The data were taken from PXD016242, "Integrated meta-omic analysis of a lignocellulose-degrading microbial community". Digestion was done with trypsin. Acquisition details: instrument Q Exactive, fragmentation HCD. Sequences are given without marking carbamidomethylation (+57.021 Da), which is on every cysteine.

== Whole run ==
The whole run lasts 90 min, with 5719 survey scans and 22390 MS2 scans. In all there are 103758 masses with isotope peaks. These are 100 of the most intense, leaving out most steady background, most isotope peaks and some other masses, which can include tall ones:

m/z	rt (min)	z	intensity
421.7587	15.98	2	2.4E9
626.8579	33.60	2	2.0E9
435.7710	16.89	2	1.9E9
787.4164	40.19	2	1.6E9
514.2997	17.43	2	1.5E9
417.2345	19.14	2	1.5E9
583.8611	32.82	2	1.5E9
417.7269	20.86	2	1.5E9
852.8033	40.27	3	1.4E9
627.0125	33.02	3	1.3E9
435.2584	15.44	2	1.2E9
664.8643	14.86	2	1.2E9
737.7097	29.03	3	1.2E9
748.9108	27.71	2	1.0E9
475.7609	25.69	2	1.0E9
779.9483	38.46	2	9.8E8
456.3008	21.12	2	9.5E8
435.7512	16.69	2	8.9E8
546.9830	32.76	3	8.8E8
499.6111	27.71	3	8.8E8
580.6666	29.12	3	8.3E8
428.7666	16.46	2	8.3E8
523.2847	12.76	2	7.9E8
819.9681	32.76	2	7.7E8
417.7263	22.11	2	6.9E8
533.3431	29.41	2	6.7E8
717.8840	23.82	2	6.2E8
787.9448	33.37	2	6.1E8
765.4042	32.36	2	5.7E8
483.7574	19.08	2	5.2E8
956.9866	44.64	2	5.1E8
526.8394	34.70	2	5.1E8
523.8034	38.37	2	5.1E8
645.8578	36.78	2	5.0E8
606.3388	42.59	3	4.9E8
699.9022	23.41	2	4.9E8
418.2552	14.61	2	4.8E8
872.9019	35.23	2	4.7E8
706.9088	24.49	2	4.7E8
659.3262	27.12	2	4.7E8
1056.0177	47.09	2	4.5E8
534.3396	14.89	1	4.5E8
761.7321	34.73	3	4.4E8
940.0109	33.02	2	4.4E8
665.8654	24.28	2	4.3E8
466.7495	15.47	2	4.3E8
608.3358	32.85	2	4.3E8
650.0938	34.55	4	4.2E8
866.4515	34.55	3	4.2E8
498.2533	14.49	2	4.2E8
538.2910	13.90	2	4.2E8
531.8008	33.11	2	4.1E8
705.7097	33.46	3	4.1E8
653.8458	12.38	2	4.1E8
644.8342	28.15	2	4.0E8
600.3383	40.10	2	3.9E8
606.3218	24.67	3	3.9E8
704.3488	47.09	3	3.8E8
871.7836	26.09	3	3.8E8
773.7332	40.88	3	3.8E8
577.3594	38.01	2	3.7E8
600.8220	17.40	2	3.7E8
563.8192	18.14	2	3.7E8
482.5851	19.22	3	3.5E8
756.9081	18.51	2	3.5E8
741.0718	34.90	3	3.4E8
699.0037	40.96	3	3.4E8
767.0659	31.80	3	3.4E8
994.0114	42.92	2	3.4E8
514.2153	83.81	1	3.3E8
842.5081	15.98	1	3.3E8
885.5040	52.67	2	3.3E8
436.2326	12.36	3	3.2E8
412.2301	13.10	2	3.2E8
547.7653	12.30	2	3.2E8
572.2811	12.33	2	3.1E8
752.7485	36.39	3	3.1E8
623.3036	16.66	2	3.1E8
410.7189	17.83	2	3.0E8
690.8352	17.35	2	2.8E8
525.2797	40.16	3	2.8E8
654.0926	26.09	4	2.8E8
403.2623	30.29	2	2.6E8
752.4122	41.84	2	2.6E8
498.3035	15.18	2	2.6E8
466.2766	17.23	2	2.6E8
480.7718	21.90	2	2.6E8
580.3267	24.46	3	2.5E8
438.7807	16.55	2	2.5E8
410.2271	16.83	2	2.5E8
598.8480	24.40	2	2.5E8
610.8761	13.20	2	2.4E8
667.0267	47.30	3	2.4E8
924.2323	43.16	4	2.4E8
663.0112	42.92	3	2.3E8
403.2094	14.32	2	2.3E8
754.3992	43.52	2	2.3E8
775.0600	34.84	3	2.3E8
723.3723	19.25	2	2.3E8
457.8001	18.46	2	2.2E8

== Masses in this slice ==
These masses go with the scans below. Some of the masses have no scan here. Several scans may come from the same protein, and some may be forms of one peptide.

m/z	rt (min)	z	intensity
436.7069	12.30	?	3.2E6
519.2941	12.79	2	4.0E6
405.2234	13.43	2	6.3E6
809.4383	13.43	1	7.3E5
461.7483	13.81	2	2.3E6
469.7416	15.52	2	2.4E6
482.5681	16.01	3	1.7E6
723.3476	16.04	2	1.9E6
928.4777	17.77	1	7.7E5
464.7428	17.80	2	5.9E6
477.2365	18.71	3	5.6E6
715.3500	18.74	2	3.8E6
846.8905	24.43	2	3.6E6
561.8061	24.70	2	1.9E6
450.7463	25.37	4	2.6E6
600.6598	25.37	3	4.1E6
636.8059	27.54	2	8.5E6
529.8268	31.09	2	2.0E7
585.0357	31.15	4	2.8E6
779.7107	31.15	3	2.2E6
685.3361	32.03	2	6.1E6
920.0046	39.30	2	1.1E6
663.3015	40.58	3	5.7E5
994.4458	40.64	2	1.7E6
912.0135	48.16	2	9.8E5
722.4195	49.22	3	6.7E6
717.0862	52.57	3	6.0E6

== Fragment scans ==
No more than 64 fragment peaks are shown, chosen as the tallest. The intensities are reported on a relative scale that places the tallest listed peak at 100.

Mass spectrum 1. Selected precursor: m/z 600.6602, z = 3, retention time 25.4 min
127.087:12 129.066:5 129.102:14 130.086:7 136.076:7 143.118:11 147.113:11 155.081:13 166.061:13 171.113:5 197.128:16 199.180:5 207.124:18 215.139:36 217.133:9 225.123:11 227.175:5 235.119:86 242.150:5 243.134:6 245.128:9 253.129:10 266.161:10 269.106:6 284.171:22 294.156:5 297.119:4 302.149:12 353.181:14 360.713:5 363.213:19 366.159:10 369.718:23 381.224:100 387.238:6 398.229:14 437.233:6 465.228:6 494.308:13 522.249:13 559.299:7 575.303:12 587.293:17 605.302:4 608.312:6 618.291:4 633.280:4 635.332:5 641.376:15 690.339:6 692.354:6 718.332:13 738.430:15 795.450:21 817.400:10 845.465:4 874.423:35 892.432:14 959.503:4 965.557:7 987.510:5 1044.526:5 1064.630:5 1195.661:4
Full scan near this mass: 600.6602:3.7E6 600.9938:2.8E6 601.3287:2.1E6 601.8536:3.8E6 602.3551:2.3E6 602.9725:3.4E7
Candidates, best first: {"ELQPHMVGIGPFIPHK": "99%"}
Source protein: Radical SAM domain protein (Cthe_1839, A3DGI1, Acetivibrio thermocellus)
Assignments: 381.22 (y3+), 235.12 (PH internal), 215.14 (a2+), 874.42 (b8-H2O+), 369.72 (y6++), 284.17 (y2+), 795.45 (y7+), 363.21 (y3-H2O+), 207.12 (PH-CO internal), 587.29 (b5-H2O+), 641.38 (y5+), 738.43 (y6+), 398.23 (y7++), 892.43 (b8+), 353.18 (b3-H2O+), 129.10 (y1-H2O+), 494.31 (y4+), 155.08 (GP internal), 522.25 (PHMVG internal), 718.33 (b6-H2O+), 127.09 (GP-CO internal), 302.15 (GPF internal), 147.11 (y1+), 143.12 (GI-CO internal), 225.12 (b2-H2O+), 366.16 (PHM internal), 817.40 (b7-H2O+), 266.16 (y2-H2O+), 217.13 (PF-CO internal), 245.13 (PF internal), 965.56 (y9+), 130.09 (y1-NH3+), 269.11 (HM internal), 465.23 (PHMV internal), 243.13 (b2+), 1044.53 (b10-H2O+), 1064.63 (y10+), 635.33 (PHMVGI internal), 987.51 (b9-H2O+), 242.15 (LQ internal), 171.11 (GI internal), 605.30 (b5+), 1195.66 (y11+)

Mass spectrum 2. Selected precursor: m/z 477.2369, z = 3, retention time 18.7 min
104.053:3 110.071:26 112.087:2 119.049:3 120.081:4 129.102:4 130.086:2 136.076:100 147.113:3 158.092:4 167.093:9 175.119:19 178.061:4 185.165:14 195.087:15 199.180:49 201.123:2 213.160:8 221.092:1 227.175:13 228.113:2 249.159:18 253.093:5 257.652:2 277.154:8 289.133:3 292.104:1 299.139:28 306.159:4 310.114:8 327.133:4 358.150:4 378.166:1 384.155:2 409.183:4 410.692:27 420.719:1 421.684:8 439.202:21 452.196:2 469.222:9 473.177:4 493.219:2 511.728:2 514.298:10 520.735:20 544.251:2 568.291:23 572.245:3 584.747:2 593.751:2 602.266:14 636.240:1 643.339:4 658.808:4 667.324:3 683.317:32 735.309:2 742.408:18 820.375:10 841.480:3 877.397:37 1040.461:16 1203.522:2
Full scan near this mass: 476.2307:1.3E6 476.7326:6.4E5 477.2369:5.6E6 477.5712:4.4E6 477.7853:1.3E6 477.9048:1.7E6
Candidates, best first: {"ILYYGHDVYMR": "99%"}
Source protein: Radical SAM domain protein (Cthe_1839, A3DGI1, Acetivibrio thermocellus)
Assignments: 136.08 (immonium Y), 199.18 (a2+), 877.40 (y7+), 683.32 (y5+), 299.14 (YY-CO internal), 410.69 (y6++), 110.07 (immonium H), 568.29 (y4+), 439.20 (y7++), 520.74 (y8++), 175.12 (y1+), 249.16 (LY-CO internal), 1040.46 (y8+), 195.09 (GH internal), 602.27 (y9++), 227.18 (b2+), 820.38 (y6+), 469.22 (y3+), 167.09 (GH-CO internal), 310.11 (GHD internal), 277.15 (LY internal), 253.09 (HD internal), 306.16 (y2+), 158.09 (y1-NH3+), 358.15 (YGH internal), 473.18 (YGHD internal), 658.81 (y10++), 327.13 (YY internal), 409.18 (GHDV internal), 289.13 (y2-NH3+), 104.05 (immonium M), 511.73 (y8-H2O++), 452.20 (y3-NH3+), 593.75 (y9-NH3++), 112.09 (immonium R-NH3), 1203.52 (y9+), 384.16 (YYG internal), 378.17 (DVY internal), 221.09 (YG internal)
Probable co-eluting peptide: IVVEPLER/2 at m/z 477.78, with 213.16 (b2+), 514.30 (y4+), 643.34 (y5+), 742.41 (y6+), 841.48 (y7+)

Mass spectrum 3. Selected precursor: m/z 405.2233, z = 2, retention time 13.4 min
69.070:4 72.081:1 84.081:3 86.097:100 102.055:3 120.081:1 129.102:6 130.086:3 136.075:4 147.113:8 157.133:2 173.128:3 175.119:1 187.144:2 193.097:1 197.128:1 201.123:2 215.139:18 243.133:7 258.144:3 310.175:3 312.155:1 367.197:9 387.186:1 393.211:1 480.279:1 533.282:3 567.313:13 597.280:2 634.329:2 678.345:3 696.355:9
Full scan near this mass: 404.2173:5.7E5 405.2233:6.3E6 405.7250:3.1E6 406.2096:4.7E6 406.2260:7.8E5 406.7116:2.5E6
Candidates, best first: {"IESIGYK": "98%"}
Source protein: Radical SAM domain protein (Cthe_1839, A3DGI1, Acetivibrio thermocellus)
Assignments: 86.10 (immonium L/I), 215.14 (a2+), 567.31 (y5+), 367.20 (y3+), 696.36 (y6+), 147.11 (y1+), 243.13 (b2+), 129.10 (y1-H2O+), 136.08 (immonium Y), 310.18 (y2+), 258.14 (SIG internal), 678.35 (y6-H2O+), 173.13 (SI-CO internal), 102.06 (immonium E), 130.09 (y1-NH3+), 84.08 (immonium K-NH3), 201.12 (SI internal), 480.28 (y4+), 312.16 (b3-H2O+), 387.19 (ESIG internal)

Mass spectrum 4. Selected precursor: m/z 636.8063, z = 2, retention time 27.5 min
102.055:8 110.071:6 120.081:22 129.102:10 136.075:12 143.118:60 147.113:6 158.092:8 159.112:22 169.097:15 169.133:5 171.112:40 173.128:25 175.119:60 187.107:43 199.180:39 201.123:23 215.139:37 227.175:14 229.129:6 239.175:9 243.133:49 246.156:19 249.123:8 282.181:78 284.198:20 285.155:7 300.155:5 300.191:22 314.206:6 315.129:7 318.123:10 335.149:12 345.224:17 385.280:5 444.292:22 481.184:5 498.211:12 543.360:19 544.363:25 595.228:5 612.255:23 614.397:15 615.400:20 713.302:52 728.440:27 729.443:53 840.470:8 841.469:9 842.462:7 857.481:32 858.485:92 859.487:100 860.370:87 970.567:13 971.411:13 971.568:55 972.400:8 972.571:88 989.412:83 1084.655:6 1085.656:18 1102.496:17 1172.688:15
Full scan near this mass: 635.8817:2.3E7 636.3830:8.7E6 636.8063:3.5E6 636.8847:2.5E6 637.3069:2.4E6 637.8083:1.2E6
Candidates, best first: {"GLIEFTNYCR": "99%"}
Source protein: Radical SAM domain protein (Cthe_1839, A3DGI1, Acetivibrio thermocellus)
Assignments: 860.37 (y6+), 989.41 (y7+), 143.12 (a2+), 175.12 (y1+), 713.30 (y5+), 171.11 (b2+), 612.26 (y4+), 120.08 (immonium F), 284.20 (b3+), 1102.50 (y8+), 136.08 (immonium Y), 335.15 (y2+), 498.21 (y3+), 318.12 (y2-NH3+), 158.09 (y1-NH3+), 102.06 (immonium E), 595.23 (y4-NH3+), 481.18 (y3-NH3+)
Probable co-eluting peptide: VSIIENAVVVAR/2 at m/z 635.38, with 187.11 (b2+), 246.16 (y2+), 300.19 (b3+), 345.22 (y3+), 444.29 (y4+), 543.36 (y5+), 614.40 (y6+), 728.44 (y7+), 857.48 (y8+), 970.57 (y9+)

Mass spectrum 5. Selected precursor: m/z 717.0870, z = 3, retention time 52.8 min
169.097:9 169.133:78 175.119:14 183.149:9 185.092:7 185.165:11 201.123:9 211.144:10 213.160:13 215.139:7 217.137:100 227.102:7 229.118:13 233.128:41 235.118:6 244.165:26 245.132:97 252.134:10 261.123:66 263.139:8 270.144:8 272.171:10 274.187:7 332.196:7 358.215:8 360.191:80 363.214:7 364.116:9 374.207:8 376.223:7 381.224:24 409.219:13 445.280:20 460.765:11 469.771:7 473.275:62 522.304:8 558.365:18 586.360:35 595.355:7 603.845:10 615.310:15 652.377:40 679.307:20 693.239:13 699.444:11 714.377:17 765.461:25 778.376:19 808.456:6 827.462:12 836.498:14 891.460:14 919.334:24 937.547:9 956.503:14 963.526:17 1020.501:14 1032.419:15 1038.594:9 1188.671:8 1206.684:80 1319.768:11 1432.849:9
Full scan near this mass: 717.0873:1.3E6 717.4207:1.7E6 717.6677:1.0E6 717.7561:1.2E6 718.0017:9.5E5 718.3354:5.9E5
Candidates, best first: {"LMLPYVLLPATTALGTIHPK": "99%"}
Source protein: Radical SAM domain protein (Cthe_1839, A3DGI1, Acetivibrio thermocellus)
Assignments: 217.14 (a2+), 245.13 (b2+), 1206.68 (y12+), 360.19 (PYV internal), 473.28 (LPYV internal), 652.38 (y6+), 586.36 (PYVLL internal), 244.17 (y2+), 765.46 (y7+), 381.22 (y3+), 836.50 (y8+), 409.22 (GTIH internal), 460.77 (y9-NH3++), 1319.77 (y13+), 603.85 (y12++), 252.13 (PAT-H2O internal), 1038.59 (y10+), 1432.85 (y14+), 937.55 (y9+), 374.21 (LPY internal), 270.14 (PAT internal), 358.22 (b3+), 1188.67 (y12-H2O+), 595.36 (y5+), 363.21 (y3-H2O+), 376.22 (YVL internal)
Probable co-eluting peptide: TDM(+15.99)VDDPELVELVEM(+15.99)EVR/3 at m/z 717.67, with 175.12 (y1+), 274.19 (y2+), 364.12 (b3+), 679.31 (y5+), 693.24 (b6+), 778.38 (y6+), 891.46 (y7+), 919.33 (b8+), 1020.50 (y8+), 1032.42 (b9+)

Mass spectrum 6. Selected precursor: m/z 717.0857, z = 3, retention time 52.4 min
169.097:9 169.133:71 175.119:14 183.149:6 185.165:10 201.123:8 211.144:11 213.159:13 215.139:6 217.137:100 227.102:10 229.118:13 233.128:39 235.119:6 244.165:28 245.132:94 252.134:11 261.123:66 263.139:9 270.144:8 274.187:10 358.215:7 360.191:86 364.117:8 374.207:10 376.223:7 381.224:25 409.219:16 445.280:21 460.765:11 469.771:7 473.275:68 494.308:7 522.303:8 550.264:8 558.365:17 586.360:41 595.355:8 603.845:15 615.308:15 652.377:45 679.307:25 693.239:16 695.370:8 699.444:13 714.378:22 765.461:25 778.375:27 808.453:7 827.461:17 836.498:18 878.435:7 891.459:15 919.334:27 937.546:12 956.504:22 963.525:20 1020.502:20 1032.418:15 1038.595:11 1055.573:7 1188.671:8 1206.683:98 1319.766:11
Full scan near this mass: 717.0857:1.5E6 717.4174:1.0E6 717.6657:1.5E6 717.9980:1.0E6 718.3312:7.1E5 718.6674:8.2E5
Same precursor as scan 5 and at about the same time. The peaks in common include that scan's y6+, y7+, y8+, y9+, y10+, y12+, y12++ and y13+.
Candidates, best first: {"LMLPYVLLPATTALGTIHPK": "99%"}
Source protein: Radical SAM domain protein (Cthe_1839, A3DGI1, Acetivibrio thermocellus)
Assignments: 217.14 (a2+), 1206.68 (y12+), 245.13 (b2+), 360.19 (PYV internal), 473.28 (LPYV internal), 652.38 (y6+), 586.36 (PYVLL internal), 244.17 (y2+), 765.46 (y7+), 381.22 (y3+), 836.50 (y8+), 409.22 (GTIH internal), 603.85 (y12++), 937.55 (y9+), 1319.77 (y13+), 1038.60 (y10+), 252.13 (PAT-H2O internal), 460.77 (y9-NH3++), 374.21 (LPY internal), 270.14 (PAT internal), 595.36 (y5+), 1188.67 (y12-H2O+), 376.22 (YVL internal), 358.22 (b3+), 494.31 (y4+)
Probable co-eluting peptide: TDM(+15.99)VDDPELVELVEM(+15.99)EVR/3 at m/z 717.67, with 175.12 (y1+), 274.19 (y2+), 364.12 (b3+), 550.26 (y4+), 679.31 (y5+), 693.24 (b6+), 778.38 (y6+), 891.46 (y7+), 919.33 (b8+), 1020.50 (y8+), 1032.42 (b9+)

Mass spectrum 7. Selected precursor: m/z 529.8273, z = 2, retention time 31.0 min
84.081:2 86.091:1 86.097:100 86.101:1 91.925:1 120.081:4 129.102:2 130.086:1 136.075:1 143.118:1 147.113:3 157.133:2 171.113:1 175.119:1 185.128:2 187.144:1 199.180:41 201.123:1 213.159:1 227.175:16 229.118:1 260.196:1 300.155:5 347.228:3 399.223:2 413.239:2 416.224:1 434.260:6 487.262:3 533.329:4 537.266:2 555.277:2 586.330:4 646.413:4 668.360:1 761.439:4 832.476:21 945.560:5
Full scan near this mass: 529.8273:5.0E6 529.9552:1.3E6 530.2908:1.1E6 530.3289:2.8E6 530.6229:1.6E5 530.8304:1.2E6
Candidates, best first: {"ILADIVSSIK": "99%"}
Source protein: Radical SAM domain protein (Cthe_1839, A3DGI1, Acetivibrio thermocellus)
Assignments: 86.10 (immonium L/I), 199.18 (a2+), 832.48 (y8+), 227.18 (b2+), 434.26 (y4+), 300.16 (LAD internal), 945.56 (y9+), 761.44 (y7+), 533.33 (y5+), 646.41 (y6+), 147.11 (y1+), 347.23 (y3+), 129.10 (y1-H2O+), 157.13 (LA-CO internal), 399.22 (ADIV internal), 185.13 (LA internal), 413.24 (b4+), 84.08 (immonium K-NH3), 201.12 (SI internal), 229.12 (DI internal), 260.20 (y2+), 130.09 (y1-NH3+), 213.16 (IV internal)

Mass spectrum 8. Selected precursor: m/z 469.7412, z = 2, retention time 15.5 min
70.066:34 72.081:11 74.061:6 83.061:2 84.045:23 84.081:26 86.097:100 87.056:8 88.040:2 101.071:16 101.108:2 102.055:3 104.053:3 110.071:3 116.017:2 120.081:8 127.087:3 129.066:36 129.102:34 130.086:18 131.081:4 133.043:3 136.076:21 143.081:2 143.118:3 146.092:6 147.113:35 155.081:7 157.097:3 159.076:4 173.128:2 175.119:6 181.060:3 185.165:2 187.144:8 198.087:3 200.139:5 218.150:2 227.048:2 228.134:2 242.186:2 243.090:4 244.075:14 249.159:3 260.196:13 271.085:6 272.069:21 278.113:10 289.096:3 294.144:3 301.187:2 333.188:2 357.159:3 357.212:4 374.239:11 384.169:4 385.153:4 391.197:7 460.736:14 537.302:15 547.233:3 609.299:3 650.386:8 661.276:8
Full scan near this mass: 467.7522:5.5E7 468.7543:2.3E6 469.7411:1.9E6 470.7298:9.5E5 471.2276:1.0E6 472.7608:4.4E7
Candidates, best first: {"QCLYNLK": "99%"}
Source protein: Radical SAM domain protein (Cthe_1839, A3DGI1, Acetivibrio thermocellus)
Assignments: 86.10 (immonium L/I), 147.11 (y1+), 129.10 (y1-H2O+), 84.08 (immonium K-NH3), 84.05 (immonium Q-NH3), 272.07 (b2-NH3+), 136.08 (immonium Y), 130.09 (y1-NH3+), 101.07 (a1+), 537.30 (y4+), 460.74 (parent-H2O++), 260.20 (y2+), 374.24 (y3+), 278.11 (YN internal), 650.39 (y5+), 87.06 (immonium N), 661.28 (b5-H2O+), 391.20 (LYN internal), 271.09 (b2-H2O+), 200.14 (NL-CO internal), 384.17 (b3-H2O+), 357.21 (y3-NH3+), 385.15 (b3-NH3+), 547.23 (b4-H2O+), 133.04 (immonium C(cam)), 289.10 (b2+), 242.19 (y2-H2O+), 228.13 (NL internal), 101.11 (immonium K)

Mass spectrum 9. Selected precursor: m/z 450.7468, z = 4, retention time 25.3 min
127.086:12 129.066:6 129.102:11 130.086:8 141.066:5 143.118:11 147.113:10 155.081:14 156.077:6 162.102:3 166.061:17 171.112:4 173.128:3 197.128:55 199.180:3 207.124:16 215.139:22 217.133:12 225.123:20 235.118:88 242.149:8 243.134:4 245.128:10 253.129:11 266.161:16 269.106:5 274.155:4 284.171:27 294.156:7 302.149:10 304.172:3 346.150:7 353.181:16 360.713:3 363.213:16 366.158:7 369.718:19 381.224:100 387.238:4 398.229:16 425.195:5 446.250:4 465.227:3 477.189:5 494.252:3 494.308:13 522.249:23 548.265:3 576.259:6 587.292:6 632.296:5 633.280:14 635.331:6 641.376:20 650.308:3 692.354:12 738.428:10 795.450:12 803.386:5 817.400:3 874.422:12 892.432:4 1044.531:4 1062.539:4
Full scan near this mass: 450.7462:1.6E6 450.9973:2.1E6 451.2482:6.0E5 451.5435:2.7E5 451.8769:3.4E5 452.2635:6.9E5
Same neutral mass as scan 1, at another charge and at about the same time. Shared peaks include that scan's y2+, y3+, y4+, y5+, y6+, y6++, y7+ and y7++.
Candidates, best first: {"ELQPHMVGIGPFIPHK": "99%"}
Source protein: Radical SAM domain protein (Cthe_1839, A3DGI1, Acetivibrio thermocellus)
Assignments: 381.22 (y3+), 235.12 (PH internal), 284.17 (y2+), 522.25 (PHMVG internal), 215.14 (a2+), 641.38 (y5+), 225.12 (b2-H2O+), 369.72 (y6++), 398.23 (y7++), 363.21 (y3-H2O+), 353.18 (b3-H2O+), 207.12 (PH-CO internal), 266.16 (y2-H2O+), 155.08 (GP internal), 494.31 (y4+), 217.13 (PF-CO internal), 795.45 (y7+), 874.42 (b8-H2O+), 127.09 (GP-CO internal), 143.12 (GI-CO internal), 129.10 (y1-H2O+), 738.43 (y6+), 245.13 (PF internal), 302.15 (GPF internal), 147.11 (y1+), 130.09 (y1-NH3+), 242.15 (LQ internal), 366.16 (PHM internal), 587.29 (b5-H2O+), 635.33 (PHMVGI internal), 269.11 (HM internal), 425.20 (HMVG internal), 1044.53 (b10-H2O+), 171.11 (GI internal), 892.43 (b8+), 243.13 (b2+), 1062.54 (b10+), 494.25 (b9-H2O++), 465.23 (PHMV internal), 817.40 (b7-H2O+)

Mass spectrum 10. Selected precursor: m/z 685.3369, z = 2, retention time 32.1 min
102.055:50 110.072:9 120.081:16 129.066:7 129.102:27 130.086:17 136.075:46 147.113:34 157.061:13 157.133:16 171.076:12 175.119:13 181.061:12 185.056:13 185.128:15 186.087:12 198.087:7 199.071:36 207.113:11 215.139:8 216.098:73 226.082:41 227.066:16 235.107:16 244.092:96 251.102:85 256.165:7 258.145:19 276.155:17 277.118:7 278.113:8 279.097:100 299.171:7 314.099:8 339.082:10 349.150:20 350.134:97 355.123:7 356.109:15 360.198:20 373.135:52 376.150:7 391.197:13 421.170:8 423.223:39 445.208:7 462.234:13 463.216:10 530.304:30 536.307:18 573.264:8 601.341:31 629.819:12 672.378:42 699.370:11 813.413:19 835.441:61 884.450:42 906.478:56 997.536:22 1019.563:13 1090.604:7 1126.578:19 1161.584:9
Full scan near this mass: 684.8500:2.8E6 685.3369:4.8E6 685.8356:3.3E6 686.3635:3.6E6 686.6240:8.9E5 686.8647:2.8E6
Candidates, best first: {"NEELANYLFEK": "99%"}
Source protein: Radical SAM domain protein (Cthe_1839, A3DGI1, Acetivibrio thermocellus)
Assignments: 244.09 (b2+), 216.10 (a2+), 373.14 (b3+), 102.06 (immonium E), 136.08 (immonium Y), 884.45 (y7+), 226.08 (b2-H2O+), 423.22 (y3+), 147.11 (y1+), 129.10 (y1-H2O+), 997.54 (y8+), 349.15 (ANY internal), 813.41 (y6+), 258.15 (y2-H2O+), 1126.58 (y9+), 536.31 (y4+), 276.16 (y2+), 130.09 (y1-NH3+), 227.07 (b2-NH3+), 120.08 (immonium F), 356.11 (b3-NH3+), 462.23 (LANY internal), 391.20 (NYL internal), 699.37 (y5+), 299.17 (LAN internal), 355.12 (b3-H2O+)
Probable co-eluting peptide: DYALAYAAGIGAGR/2 at m/z 684.85, with 175.12 (y1+), 279.10 (b2+), 350.13 (b3+), 360.20 (y4+), 463.22 (b4+), 530.30 (y6+), 601.34 (y7+), 672.38 (y8+), 835.44 (y9+), 906.48 (y10+), 1019.56 (y11+), 1090.60 (y12+)

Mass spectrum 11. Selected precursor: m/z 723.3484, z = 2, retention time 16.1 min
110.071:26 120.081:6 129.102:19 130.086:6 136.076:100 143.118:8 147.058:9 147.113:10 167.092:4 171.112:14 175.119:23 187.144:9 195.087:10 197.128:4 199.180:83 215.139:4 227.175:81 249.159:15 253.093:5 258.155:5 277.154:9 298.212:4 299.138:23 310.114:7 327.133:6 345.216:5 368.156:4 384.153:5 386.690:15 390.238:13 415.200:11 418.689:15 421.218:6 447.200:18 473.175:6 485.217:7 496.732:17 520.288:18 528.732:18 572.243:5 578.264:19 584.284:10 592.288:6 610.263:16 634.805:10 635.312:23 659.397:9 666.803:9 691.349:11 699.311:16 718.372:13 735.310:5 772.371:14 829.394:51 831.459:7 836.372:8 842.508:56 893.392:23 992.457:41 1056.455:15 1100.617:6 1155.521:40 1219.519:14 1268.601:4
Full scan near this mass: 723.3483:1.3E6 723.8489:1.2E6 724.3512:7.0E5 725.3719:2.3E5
Against scan 2, this peptide measures about 15.99 Da heavier. The peaks in common include scan 2's b2+ and y1+. Moved by the same mass, divided by the ion's charge: scan 2's y3+ to 485.22, y4+ to 584.28, y5+ to 699.31, y6+ to 836.37, y6++ to 418.69.
Candidates, best first: {"ILYYGHDVYM(+15.99)R": "99%"}
Source protein: Radical SAM domain protein (Cthe_1839, A3DGI1, Acetivibrio thermocellus)
Assignments: 136.08 (immonium Y), 199.18 (a2+), 227.18 (b2+), 829.39 (y7-CH4SO+), 992.46 (y8-CH4SO+), 1155.52 (y9-CH4SO+), 110.07 (immonium H), 893.39 (y7+), 299.14 (YY-CO internal), 635.31 (y5-CH4SO+), 175.12 (y1+), 578.26 (y9-CH4SO++), 520.29 (y4-CH4SO+), 447.20 (y7++), 528.73 (y8++), 496.73 (y8-CH4SO++), 699.31 (y5+), 610.26 (y9++), 1056.46 (y8+), 386.69 (y6-CH4SO++), 418.69 (y6++), 249.16 (LY-CO internal), 772.37 (y6-CH4SO+), 1219.52 (y9+), 390.24 (b3+), 415.20 (y7-CH4SO++), 691.35 (parent-CH4SO++), 584.28 (y4+), 195.09 (GH internal), 634.81 (y10-CH4SO++), 277.15 (LY internal), 666.80 (y10++), 836.37 (y6+), 310.11 (GHD internal), 485.22 (y3+), 327.13 (YY internal), 421.22 (y3-CH4SO+), 473.18 (YGHD internal), 253.09 (HD internal), 384.15 (YYG internal), 258.16 (y2-CH4SO+), 1268.60 (y10-CH4SO+), 167.09 (GH-CO internal)

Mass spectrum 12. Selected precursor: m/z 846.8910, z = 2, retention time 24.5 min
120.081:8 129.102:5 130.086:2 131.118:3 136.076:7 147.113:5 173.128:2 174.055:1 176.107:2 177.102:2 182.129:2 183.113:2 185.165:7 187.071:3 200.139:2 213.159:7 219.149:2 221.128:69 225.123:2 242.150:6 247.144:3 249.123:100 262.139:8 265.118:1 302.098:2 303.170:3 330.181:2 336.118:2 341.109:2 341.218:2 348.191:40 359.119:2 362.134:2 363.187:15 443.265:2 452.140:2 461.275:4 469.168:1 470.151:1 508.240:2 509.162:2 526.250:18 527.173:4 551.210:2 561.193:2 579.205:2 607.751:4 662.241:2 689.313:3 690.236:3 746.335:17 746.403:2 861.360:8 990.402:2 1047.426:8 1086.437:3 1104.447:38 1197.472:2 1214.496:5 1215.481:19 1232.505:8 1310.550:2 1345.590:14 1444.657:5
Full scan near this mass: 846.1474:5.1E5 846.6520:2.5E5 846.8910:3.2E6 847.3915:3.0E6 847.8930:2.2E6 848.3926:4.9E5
Candidates, best first: {"TFVLQGGEDGYYTDK": "99%"}
Source protein: Radical SAM domain protein (Cthe_1839, A3DGI1, Acetivibrio thermocellus)
Assignments: 249.12 (b2+), 221.13 (a2+), 348.19 (b3+), 1104.45 (y10+), 1215.48 (y11-NH3+), 526.25 (y4+), 746.34 (y6+), 363.19 (y3+), 1345.59 (y12+), 262.14 (y2+), 1232.51 (y11+), 120.08 (immonium F), 1047.43 (y9+), 861.36 (y7+), 185.17 (VL-CO internal), 136.08 (immonium Y), 213.16 (VL internal), 242.15 (LQ internal), 1214.50 (y11-H2O+), 147.11 (y1+), 1444.66 (y13+), 129.10 (y1-H2O+), 607.75 (y11-H2O++), 461.28 (b4+), 1086.44 (y10-H2O+), 689.31 (y5+), 247.14 (FV internal), 187.07 (GE internal), 341.22 (VLQ internal), 990.40 (y8+), 130.09 (y1-NH3+), 219.15 (FV-CO internal), 330.18 (b3-H2O+), 336.12 (DGY internal), 508.24 (y4-H2O+), 359.12 (GGED internal), 443.27 (b4-H2O+), 302.10 (GED internal), 265.12 (YT internal)

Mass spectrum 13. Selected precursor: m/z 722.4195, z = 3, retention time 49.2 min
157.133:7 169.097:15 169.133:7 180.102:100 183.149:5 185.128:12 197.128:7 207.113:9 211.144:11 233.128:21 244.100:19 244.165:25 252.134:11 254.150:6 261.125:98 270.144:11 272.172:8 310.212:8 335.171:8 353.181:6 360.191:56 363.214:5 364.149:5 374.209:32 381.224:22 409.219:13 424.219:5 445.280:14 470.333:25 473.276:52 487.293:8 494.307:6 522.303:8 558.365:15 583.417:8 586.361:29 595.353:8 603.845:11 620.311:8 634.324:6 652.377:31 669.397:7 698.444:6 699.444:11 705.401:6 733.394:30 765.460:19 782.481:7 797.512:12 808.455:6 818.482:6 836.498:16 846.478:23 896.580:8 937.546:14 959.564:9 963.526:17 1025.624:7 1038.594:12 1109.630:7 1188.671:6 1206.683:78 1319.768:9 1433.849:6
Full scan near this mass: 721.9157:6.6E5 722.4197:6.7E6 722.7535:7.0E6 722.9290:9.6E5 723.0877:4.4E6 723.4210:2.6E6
Compared with scan 5, this peptide measures about 16.00 Da heavier. Recurring here: that scan's y6+, y7+, y8+, y9+, y10+, y12+, y12++ and y13+. Shifted by that mass: scan 5's b2+ to 261.13, b3+ to 374.21.
Candidates, best first: {"LM(+15.99)LPYVLLPATTALGTIHPK": "99%"}
Source protein: Radical SAM domain protein (Cthe_1839, A3DGI1, Acetivibrio thermocellus)
Assignments: 261.13 (b2+), 1206.68 (y12+), 360.19 (PYV internal), 473.28 (LPYV internal), 374.21 (b3+), 652.38 (y6+), 733.39 (b6+), 586.36 (PYVLL internal), 244.17 (y2+), 846.48 (b7+), 381.22 (y3+), 233.13 (a2+), 765.46 (y7+), 836.50 (y8+), 169.10 (PA internal), 937.55 (y9+), 409.22 (GTIH internal), 1038.59 (y10+), 252.13 (PAT-H2O internal), 270.14 (PAT internal), 603.85 (y12++), 211.14 (LP internal), 959.56 (b8+), 1319.77 (y13+), 595.35 (y5+), 310.21 (b3-CH4SO+), 1109.63 (y11+), 782.48 (b7-CH4SO+), 197.13 (b2-CH4SO+), 669.40 (b6-CH4SO+), 1188.67 (y12-H2O+), 634.32 (b5+), 494.31 (y4+), 705.40 (a6+), 818.48 (y8-H2O+), 363.21 (y3-H2O+), 183.15 (LP-CO internal)
Probable co-eluting peptide: IASFEVVDIPLIK/2 at m/z 722.43, with 185.13 (b2+), 470.33 (y4+), 583.42 (y5+), 698.44 (y6+), 797.51 (y7+), 896.58 (y8+), 1025.62 (y9+)

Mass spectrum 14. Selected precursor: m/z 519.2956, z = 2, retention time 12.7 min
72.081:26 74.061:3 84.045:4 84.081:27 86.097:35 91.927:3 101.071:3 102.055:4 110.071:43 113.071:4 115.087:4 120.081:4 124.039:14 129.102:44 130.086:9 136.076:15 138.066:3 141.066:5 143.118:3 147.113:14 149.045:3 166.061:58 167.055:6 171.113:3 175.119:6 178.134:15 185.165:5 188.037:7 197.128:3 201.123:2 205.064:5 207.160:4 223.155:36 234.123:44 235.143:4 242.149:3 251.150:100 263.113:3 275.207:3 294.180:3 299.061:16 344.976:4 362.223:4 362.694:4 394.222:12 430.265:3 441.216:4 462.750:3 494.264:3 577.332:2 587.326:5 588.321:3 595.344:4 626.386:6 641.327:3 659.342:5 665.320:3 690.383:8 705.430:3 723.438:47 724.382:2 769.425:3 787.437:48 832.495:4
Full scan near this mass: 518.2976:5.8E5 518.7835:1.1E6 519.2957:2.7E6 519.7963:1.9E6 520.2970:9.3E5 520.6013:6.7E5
Candidates, best first: {"LHPPVM(+15.99)SLK": "99%"}
Source protein: Radical SAM domain protein (Cthe_1839, A3DGI1, Acetivibrio thermocellus)
Assignments: 251.15 (b2+), 787.44 (y7+), 723.44 (y7-CH4SO+), 129.10 (y1-H2O+), 110.07 (immonium H), 223.16 (a2+), 86.10 (immonium L/I), 84.08 (immonium K-NH3), 72.08 (immonium V), 147.11 (y1+), 394.22 (y7++), 130.09 (y1-NH3+), 690.38 (y6+), 626.39 (y6-CH4SO+), 362.22 (y7-CH4SO++), 441.22 (PPVM(+15.99) internal), 294.18 (PPV internal), 197.13 (PV internal), 462.75 (y8++), 641.33 (PPVM(+15.99)SL internal), 430.27 (y4-CH4SO+), 494.26 (y4+), 769.43 (y7-H2O+), 201.12 (SL internal)

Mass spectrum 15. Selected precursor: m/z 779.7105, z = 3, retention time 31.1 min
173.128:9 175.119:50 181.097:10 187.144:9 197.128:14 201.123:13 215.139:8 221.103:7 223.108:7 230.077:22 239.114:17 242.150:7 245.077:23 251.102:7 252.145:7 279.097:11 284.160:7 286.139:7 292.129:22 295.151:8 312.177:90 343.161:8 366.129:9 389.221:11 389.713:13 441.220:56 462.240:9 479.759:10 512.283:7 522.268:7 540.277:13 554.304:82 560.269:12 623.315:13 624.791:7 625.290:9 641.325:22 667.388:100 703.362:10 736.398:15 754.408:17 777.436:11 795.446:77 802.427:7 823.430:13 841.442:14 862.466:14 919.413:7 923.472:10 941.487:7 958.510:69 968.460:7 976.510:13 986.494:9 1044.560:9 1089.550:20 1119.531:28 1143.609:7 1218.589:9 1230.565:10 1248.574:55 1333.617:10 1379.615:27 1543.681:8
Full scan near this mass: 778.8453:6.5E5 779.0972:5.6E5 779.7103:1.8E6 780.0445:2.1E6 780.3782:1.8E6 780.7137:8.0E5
Candidates, best first: {"LSTTHTLSYDEMYQLIEHR": "99%"}
Source protein: Radical SAM domain protein (Cthe_1839, A3DGI1, Acetivibrio thermocellus)
Assignments: 667.39 (y5+), 312.18 (y2+), 554.30 (y4+), 795.45 (y6+), 958.51 (y7+), 441.22 (y3+), 1248.57 (b11+), 175.12 (y1+), 1119.53 (b10+), 1379.62 (b12+), 245.08 (DE internal), 292.13 (YQ internal), 641.33 (b6+), 1089.55 (y8+), 754.41 (b7+), 239.11 (TH internal), 736.40 (b7-H2O+), 197.13 (TL-H2O internal), 841.44 (b8+), 201.12 (b2+), 623.32 (b6-H2O+), 389.71 (y6-NH3++), 540.28 (b5+), 823.43 (b8-H2O+), 560.27 (b10++), 279.10 (YD internal), 389.22 (y6-H2O++), 777.44 (y6-H2O+), 479.76 (y7++), 1333.62 (y10+), 1230.57 (b11-H2O+), 173.13 (a2+), 1218.59 (y9+), 986.49 (b9-H2O+), 366.13 (SYD internal), 625.29 (b11++ 13C), 187.14 (TL-CO internal), 295.15 (y2-NH3+), 215.14 (TL internal), 624.79 (b11++), 242.15 (QL internal), 512.28 (a5+), 223.11 (SY-CO internal), 251.10 (SY internal), 284.16 (b3-H2O+), 221.10 (TH-H2O internal), 941.49 (y7-NH3+), 522.27 (b5-H2O+)

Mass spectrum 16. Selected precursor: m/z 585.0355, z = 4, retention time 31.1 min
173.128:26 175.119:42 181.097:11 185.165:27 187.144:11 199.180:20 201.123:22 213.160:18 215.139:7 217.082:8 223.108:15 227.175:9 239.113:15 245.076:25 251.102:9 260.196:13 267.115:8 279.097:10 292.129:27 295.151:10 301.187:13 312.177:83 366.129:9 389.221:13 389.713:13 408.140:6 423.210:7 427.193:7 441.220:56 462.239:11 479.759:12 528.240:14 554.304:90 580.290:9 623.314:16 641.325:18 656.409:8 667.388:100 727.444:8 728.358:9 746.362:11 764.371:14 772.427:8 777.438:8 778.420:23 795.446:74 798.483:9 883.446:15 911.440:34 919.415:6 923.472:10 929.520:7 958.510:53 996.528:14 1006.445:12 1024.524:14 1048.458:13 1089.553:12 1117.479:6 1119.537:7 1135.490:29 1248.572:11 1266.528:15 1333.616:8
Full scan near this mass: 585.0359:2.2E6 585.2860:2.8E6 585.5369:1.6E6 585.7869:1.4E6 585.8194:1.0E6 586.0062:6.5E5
Same neutral mass as scan 15, in a different charge state and at about the same time. Recurring here: that scan's y3+, y4+, y5+, y6+, y7+, y7++, y8+ and y10+.
Candidates, best first: {"LSTTHTLSYDEMYQLIEHR": "99%"}
Source protein: Radical SAM domain protein (Cthe_1839, A3DGI1, Acetivibrio thermocellus)
Assignments: 667.39 (y5+), 554.30 (y4+), 312.18 (y2+), 795.45 (y6+), 441.22 (y3+), 958.51 (y7+), 175.12 (y1+), 292.13 (YQ internal), 173.13 (a2+), 245.08 (DE internal), 778.42 (y6-NH3+), 201.12 (b2+), 199.18 (LI-CO internal), 641.33 (b6+), 623.31 (b6-H2O+), 239.11 (TH internal), 223.11 (SY-CO internal), 389.71 (y6-NH3++), 389.22 (y6-H2O++), 1089.55 (y8+), 479.76 (y7++), 1248.57 (b11+), 187.14 (TL-CO internal), 279.10 (YD internal), 295.15 (y2-NH3+), 366.13 (SYD internal), 227.18 (LI internal), 251.10 (SY internal), 1333.62 (y10+), 777.44 (y6-H2O+), 217.08 (DE-CO internal), 215.14 (TL internal), 1119.54 (b10+), 427.19 (STTH internal), 423.21 (y3-H2O+), 408.14 (YDE internal)

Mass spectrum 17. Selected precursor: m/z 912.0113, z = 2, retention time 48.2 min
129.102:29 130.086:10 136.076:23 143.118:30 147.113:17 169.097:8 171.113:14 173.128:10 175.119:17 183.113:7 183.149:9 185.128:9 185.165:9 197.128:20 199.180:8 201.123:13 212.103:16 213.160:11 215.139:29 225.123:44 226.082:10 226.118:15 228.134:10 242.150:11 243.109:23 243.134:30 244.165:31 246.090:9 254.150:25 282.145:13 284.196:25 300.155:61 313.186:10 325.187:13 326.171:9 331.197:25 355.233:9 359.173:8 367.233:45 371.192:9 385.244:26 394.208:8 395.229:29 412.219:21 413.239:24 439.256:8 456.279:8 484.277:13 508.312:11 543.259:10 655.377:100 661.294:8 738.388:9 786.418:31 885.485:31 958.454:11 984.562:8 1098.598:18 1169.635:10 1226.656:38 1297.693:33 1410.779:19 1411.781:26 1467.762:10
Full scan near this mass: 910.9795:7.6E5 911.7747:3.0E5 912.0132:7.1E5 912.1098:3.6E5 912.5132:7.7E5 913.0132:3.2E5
Candidates, best first: {"ELGILAGANVVMPNLSPK": "99%"}
Source protein: Radical SAM domain protein (Cthe_1839, A3DGI1, Acetivibrio thermocellus)
Assignments: 655.38 (y6+), 300.16 (b3+), 225.12 (b2-H2O+), 1226.66 (y12+), 1297.69 (y13+), 244.17 (y2+), 786.42 (y7+), 885.49 (y8+), 143.12 (LG-CO internal), 243.13 (b2+), 215.14 (a2+), 395.23 (b4-H2O+), 129.10 (y1-H2O+), 385.24 (a4+), 1411.78 (y14+ 13C), 284.20 (LGI internal), 331.20 (y3+), 413.24 (b4+), 243.11 (GAN internal), 412.22 (PNLS internal), 1410.78 (y14+), 1098.60 (y10+), 147.11 (y1+), 212.10 (PN internal), 171.11 (LG internal), 282.15 (b3-H2O+), 325.19 (PNL internal), 201.12 (LS internal), 242.15 (LAG internal), 508.31 (b5-H2O+), 173.13 (LS-CO internal), 228.13 (NL internal), 130.09 (y1-NH3+), 313.19 (y3-H2O+), 1169.64 (y11+), 355.23 (GILA internal), 185.13 (LA internal), 984.56 (y9+), 183.11 (LS-H2O internal)

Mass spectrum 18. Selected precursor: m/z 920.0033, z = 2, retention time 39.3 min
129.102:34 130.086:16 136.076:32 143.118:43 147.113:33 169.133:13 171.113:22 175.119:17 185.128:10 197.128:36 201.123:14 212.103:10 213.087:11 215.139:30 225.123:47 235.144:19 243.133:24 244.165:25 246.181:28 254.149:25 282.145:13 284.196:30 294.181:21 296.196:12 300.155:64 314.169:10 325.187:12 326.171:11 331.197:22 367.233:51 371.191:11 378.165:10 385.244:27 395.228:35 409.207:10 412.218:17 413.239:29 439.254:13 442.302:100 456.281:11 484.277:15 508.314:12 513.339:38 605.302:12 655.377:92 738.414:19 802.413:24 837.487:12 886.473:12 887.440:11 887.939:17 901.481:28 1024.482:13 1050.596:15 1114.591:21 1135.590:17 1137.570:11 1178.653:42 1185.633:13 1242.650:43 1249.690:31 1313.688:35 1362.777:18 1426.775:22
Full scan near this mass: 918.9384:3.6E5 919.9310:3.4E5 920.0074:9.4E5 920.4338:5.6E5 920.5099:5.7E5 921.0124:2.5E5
Relative to scan 17, the neutral mass is about 15.98 Da heavier. The peaks in common include scan 17's b2+, b3+, b4+, y1+, y2+, y3+ and y6+. Moved by the same mass: scan 17's y7+ to 802.41, y8+ to 901.48, y10+ to 1114.59, y11+ to 1185.63, y12+ to 1242.65.
Candidates, best first: {"ELGILAGANVVM(+15.99)PNLSPK": "99%"}
Source protein: Radical SAM domain protein (Cthe_1839, A3DGI1, Acetivibrio thermocellus)
Assignments: 655.38 (y6+), 300.16 (b3+), 225.12 (b2-H2O+), 143.12 (LG-CO internal), 1242.65 (y12+), 1178.65 (y12-CH4SO+), 1313.69 (y13+), 395.23 (b4-H2O+), 129.10 (y1-H2O+), 147.11 (y1+), 1249.69 (y13-CH4SO+), 215.14 (a2+), 284.20 (LGI internal), 413.24 (b4+), 901.48 (y8+), 385.24 (a4+), 244.17 (y2+), 243.13 (b2+), 802.41 (y7+), 331.20 (y3+), 1426.78 (y14+), 171.11 (LG internal), 1114.59 (y10+), 738.41 (y7-CH4SO+), 1362.78 (y14-CH4SO+), 412.22 (PNLS internal), 130.09 (y1-NH3+), 1050.60 (y10-CH4SO+), 201.12 (LS internal), 1185.63 (y11+), 282.15 (b3-H2O+), 837.49 (y8-CH4SO+), 325.19 (PNL internal), 508.31 (b5-H2O+), 212.10 (PN internal), 185.13 (LA internal), 314.17 (y3-NH3+)

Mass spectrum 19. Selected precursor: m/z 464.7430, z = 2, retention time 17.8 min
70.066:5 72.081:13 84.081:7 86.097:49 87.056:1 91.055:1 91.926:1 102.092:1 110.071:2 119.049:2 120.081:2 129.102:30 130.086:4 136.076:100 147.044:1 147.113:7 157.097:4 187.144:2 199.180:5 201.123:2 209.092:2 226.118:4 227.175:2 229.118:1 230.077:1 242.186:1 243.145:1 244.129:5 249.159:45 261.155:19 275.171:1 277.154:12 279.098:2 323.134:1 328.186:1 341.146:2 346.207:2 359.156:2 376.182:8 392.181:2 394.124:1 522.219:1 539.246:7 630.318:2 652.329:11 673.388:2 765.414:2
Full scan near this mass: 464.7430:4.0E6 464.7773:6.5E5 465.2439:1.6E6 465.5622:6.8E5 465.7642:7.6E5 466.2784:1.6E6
Candidates, best first: {"YLLYDNK": "99%"}
Source protein: Radical SAM domain protein (Cthe_1839, A3DGI1, Acetivibrio thermocellus)
Assignments: 136.08 (immonium Y), 86.10 (immonium L/I), 249.16 (a2+), 129.10 (y1-H2O+), 261.16 (y2+), 277.15 (b2+), 652.33 (y5+), 376.18 (y3+), 147.11 (y1+), 539.25 (y4+), 84.08 (immonium K-NH3), 244.13 (y2-NH3+), 199.18 (LL-CO internal), 130.09 (y1-NH3+), 227.18 (LL internal), 765.41 (y6+), 279.10 (YD internal), 392.18 (LYD internal), 359.16 (y3-NH3+), 243.15 (y2-H2O+), 87.06 (immonium N), 230.08 (DN internal), 522.22 (y4-NH3+)

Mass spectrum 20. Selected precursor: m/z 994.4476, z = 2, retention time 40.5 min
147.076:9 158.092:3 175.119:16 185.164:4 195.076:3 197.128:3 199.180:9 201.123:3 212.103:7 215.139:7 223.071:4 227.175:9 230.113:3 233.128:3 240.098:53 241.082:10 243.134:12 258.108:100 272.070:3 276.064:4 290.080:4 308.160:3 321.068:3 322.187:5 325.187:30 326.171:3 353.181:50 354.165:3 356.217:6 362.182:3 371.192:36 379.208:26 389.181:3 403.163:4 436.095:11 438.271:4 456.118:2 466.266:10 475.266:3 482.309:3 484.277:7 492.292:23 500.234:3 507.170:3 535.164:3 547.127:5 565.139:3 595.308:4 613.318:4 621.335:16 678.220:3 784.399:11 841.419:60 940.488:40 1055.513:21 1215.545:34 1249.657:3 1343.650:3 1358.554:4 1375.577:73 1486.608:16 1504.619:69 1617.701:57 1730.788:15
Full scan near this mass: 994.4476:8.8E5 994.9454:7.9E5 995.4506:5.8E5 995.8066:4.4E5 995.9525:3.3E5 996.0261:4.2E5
Candidates, best first: {"EQILECCDVGYELGFR": "99%"}
Source protein: Radical SAM domain protein (Cthe_1839, A3DGI1, Acetivibrio thermocellus)
Assignments: 258.11 (b2+), 1375.58 (y11+), 1504.62 (y12+), 841.42 (y7+), 1617.70 (y13+), 240.10 (b2-H2O+), 353.18 (b3-H2O+), 940.49 (y8+), 371.19 (b3+), 1215.55 (y10+), 379.21 (y3+), 492.29 (y4+), 1055.51 (y9+), 621.34 (y5+), 1486.61 (y12-H2O+), 175.12 (y1+), 1730.79 (y14+), 243.13 (LE internal), 436.10 (CCD internal), 784.40 (y6+), 241.08 (b2-NH3+), 466.27 (b4-H2O+), 227.18 (IL internal), 199.18 (IL-CO internal), 215.14 (LE-CO internal), 484.28 (b4+), 356.22 (ILE internal), 322.19 (y2+), 613.32 (b5+), 403.16 (LEC internal), 1358.55 (y11-NH3+), 595.31 (b5-H2O+), 276.06 (CD internal), 290.08 (EC internal), 230.11 (a2+), 565.14 (ECCD internal), 354.17 (b3-NH3+), 362.18 (y3-NH3+), 158.09 (y1-NH3+), 321.07 (CC internal), 475.27 (y4-NH3+), 535.16 (CCDV internal), 272.07 (EC-H2O internal)

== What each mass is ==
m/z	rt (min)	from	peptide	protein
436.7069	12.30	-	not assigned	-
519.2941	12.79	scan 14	LHPPVM(+15.99)SLK	Radical SAM domain protein (A3DGI1)
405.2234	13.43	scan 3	IESIGYK	Radical SAM domain protein (A3DGI1)
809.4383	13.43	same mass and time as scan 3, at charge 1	IESIGYK	Radical SAM domain protein (A3DGI1)
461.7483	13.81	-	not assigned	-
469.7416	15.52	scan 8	QCLYNLK	Radical SAM domain protein (A3DGI1)
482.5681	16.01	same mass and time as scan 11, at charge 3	ILYYGHDVYM(+15.99)R	Radical SAM domain protein (A3DGI1)
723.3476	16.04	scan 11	ILYYGHDVYM(+15.99)R	Radical SAM domain protein (A3DGI1)
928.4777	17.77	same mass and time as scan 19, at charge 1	YLLYDNK	Radical SAM domain protein (A3DGI1)
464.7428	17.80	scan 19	YLLYDNK	Radical SAM domain protein (A3DGI1)
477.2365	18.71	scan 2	ILYYGHDVYMR	Radical SAM domain protein (A3DGI1)
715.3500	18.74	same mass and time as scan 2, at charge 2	ILYYGHDVYMR	Radical SAM domain protein (A3DGI1)
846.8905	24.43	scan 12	TFVLQGGEDGYYTDK	Radical SAM domain protein (A3DGI1)
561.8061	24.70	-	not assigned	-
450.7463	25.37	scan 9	ELQPHMVGIGPFIPHK	Radical SAM domain protein (A3DGI1)
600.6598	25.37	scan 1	ELQPHMVGIGPFIPHK	Radical SAM domain protein (A3DGI1)
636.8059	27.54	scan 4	GLIEFTNYCR	Radical SAM domain protein (A3DGI1)
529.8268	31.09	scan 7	ILADIVSSIK	Radical SAM domain protein (A3DGI1)
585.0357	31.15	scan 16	LSTTHTLSYDEMYQLIEHR	Radical SAM domain protein (A3DGI1)
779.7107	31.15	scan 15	LSTTHTLSYDEMYQLIEHR	Radical SAM domain protein (A3DGI1)
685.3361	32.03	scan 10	NEELANYLFEK	Radical SAM domain protein (A3DGI1)
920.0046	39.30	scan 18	ELGILAGANVVM(+15.99)PNLSPK	Radical SAM domain protein (A3DGI1)
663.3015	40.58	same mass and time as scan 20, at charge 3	EQILECCDVGYELGFR	Radical SAM domain protein (A3DGI1)
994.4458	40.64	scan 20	EQILECCDVGYELGFR	Radical SAM domain protein (A3DGI1)
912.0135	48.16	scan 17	ELGILAGANVVMPNLSPK	Radical SAM domain protein (A3DGI1)
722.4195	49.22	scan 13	LM(+15.99)LPYVLLPATTALGTIHPK	Radical SAM domain protein (A3DGI1)
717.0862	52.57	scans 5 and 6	LMLPYVLLPATTALGTIHPK	Radical SAM domain protein (A3DGI1)

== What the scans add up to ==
- Scans 1, 2, 3, 4, 5, 6, 7, 8, 9, 10, 11, 12, 13, 14, 15, 16, 17, 18, 19 and 20: 14 peptides of Radical SAM domain protein (Cthe_1839, A3DGI1, Acetivibrio thermocellus). These scans cover residues 14-43, 49-69, 92-132, 178-186, 190-196, 227-242, 266-285, 288-305, 311-317 and 335-341 of its 353 residues.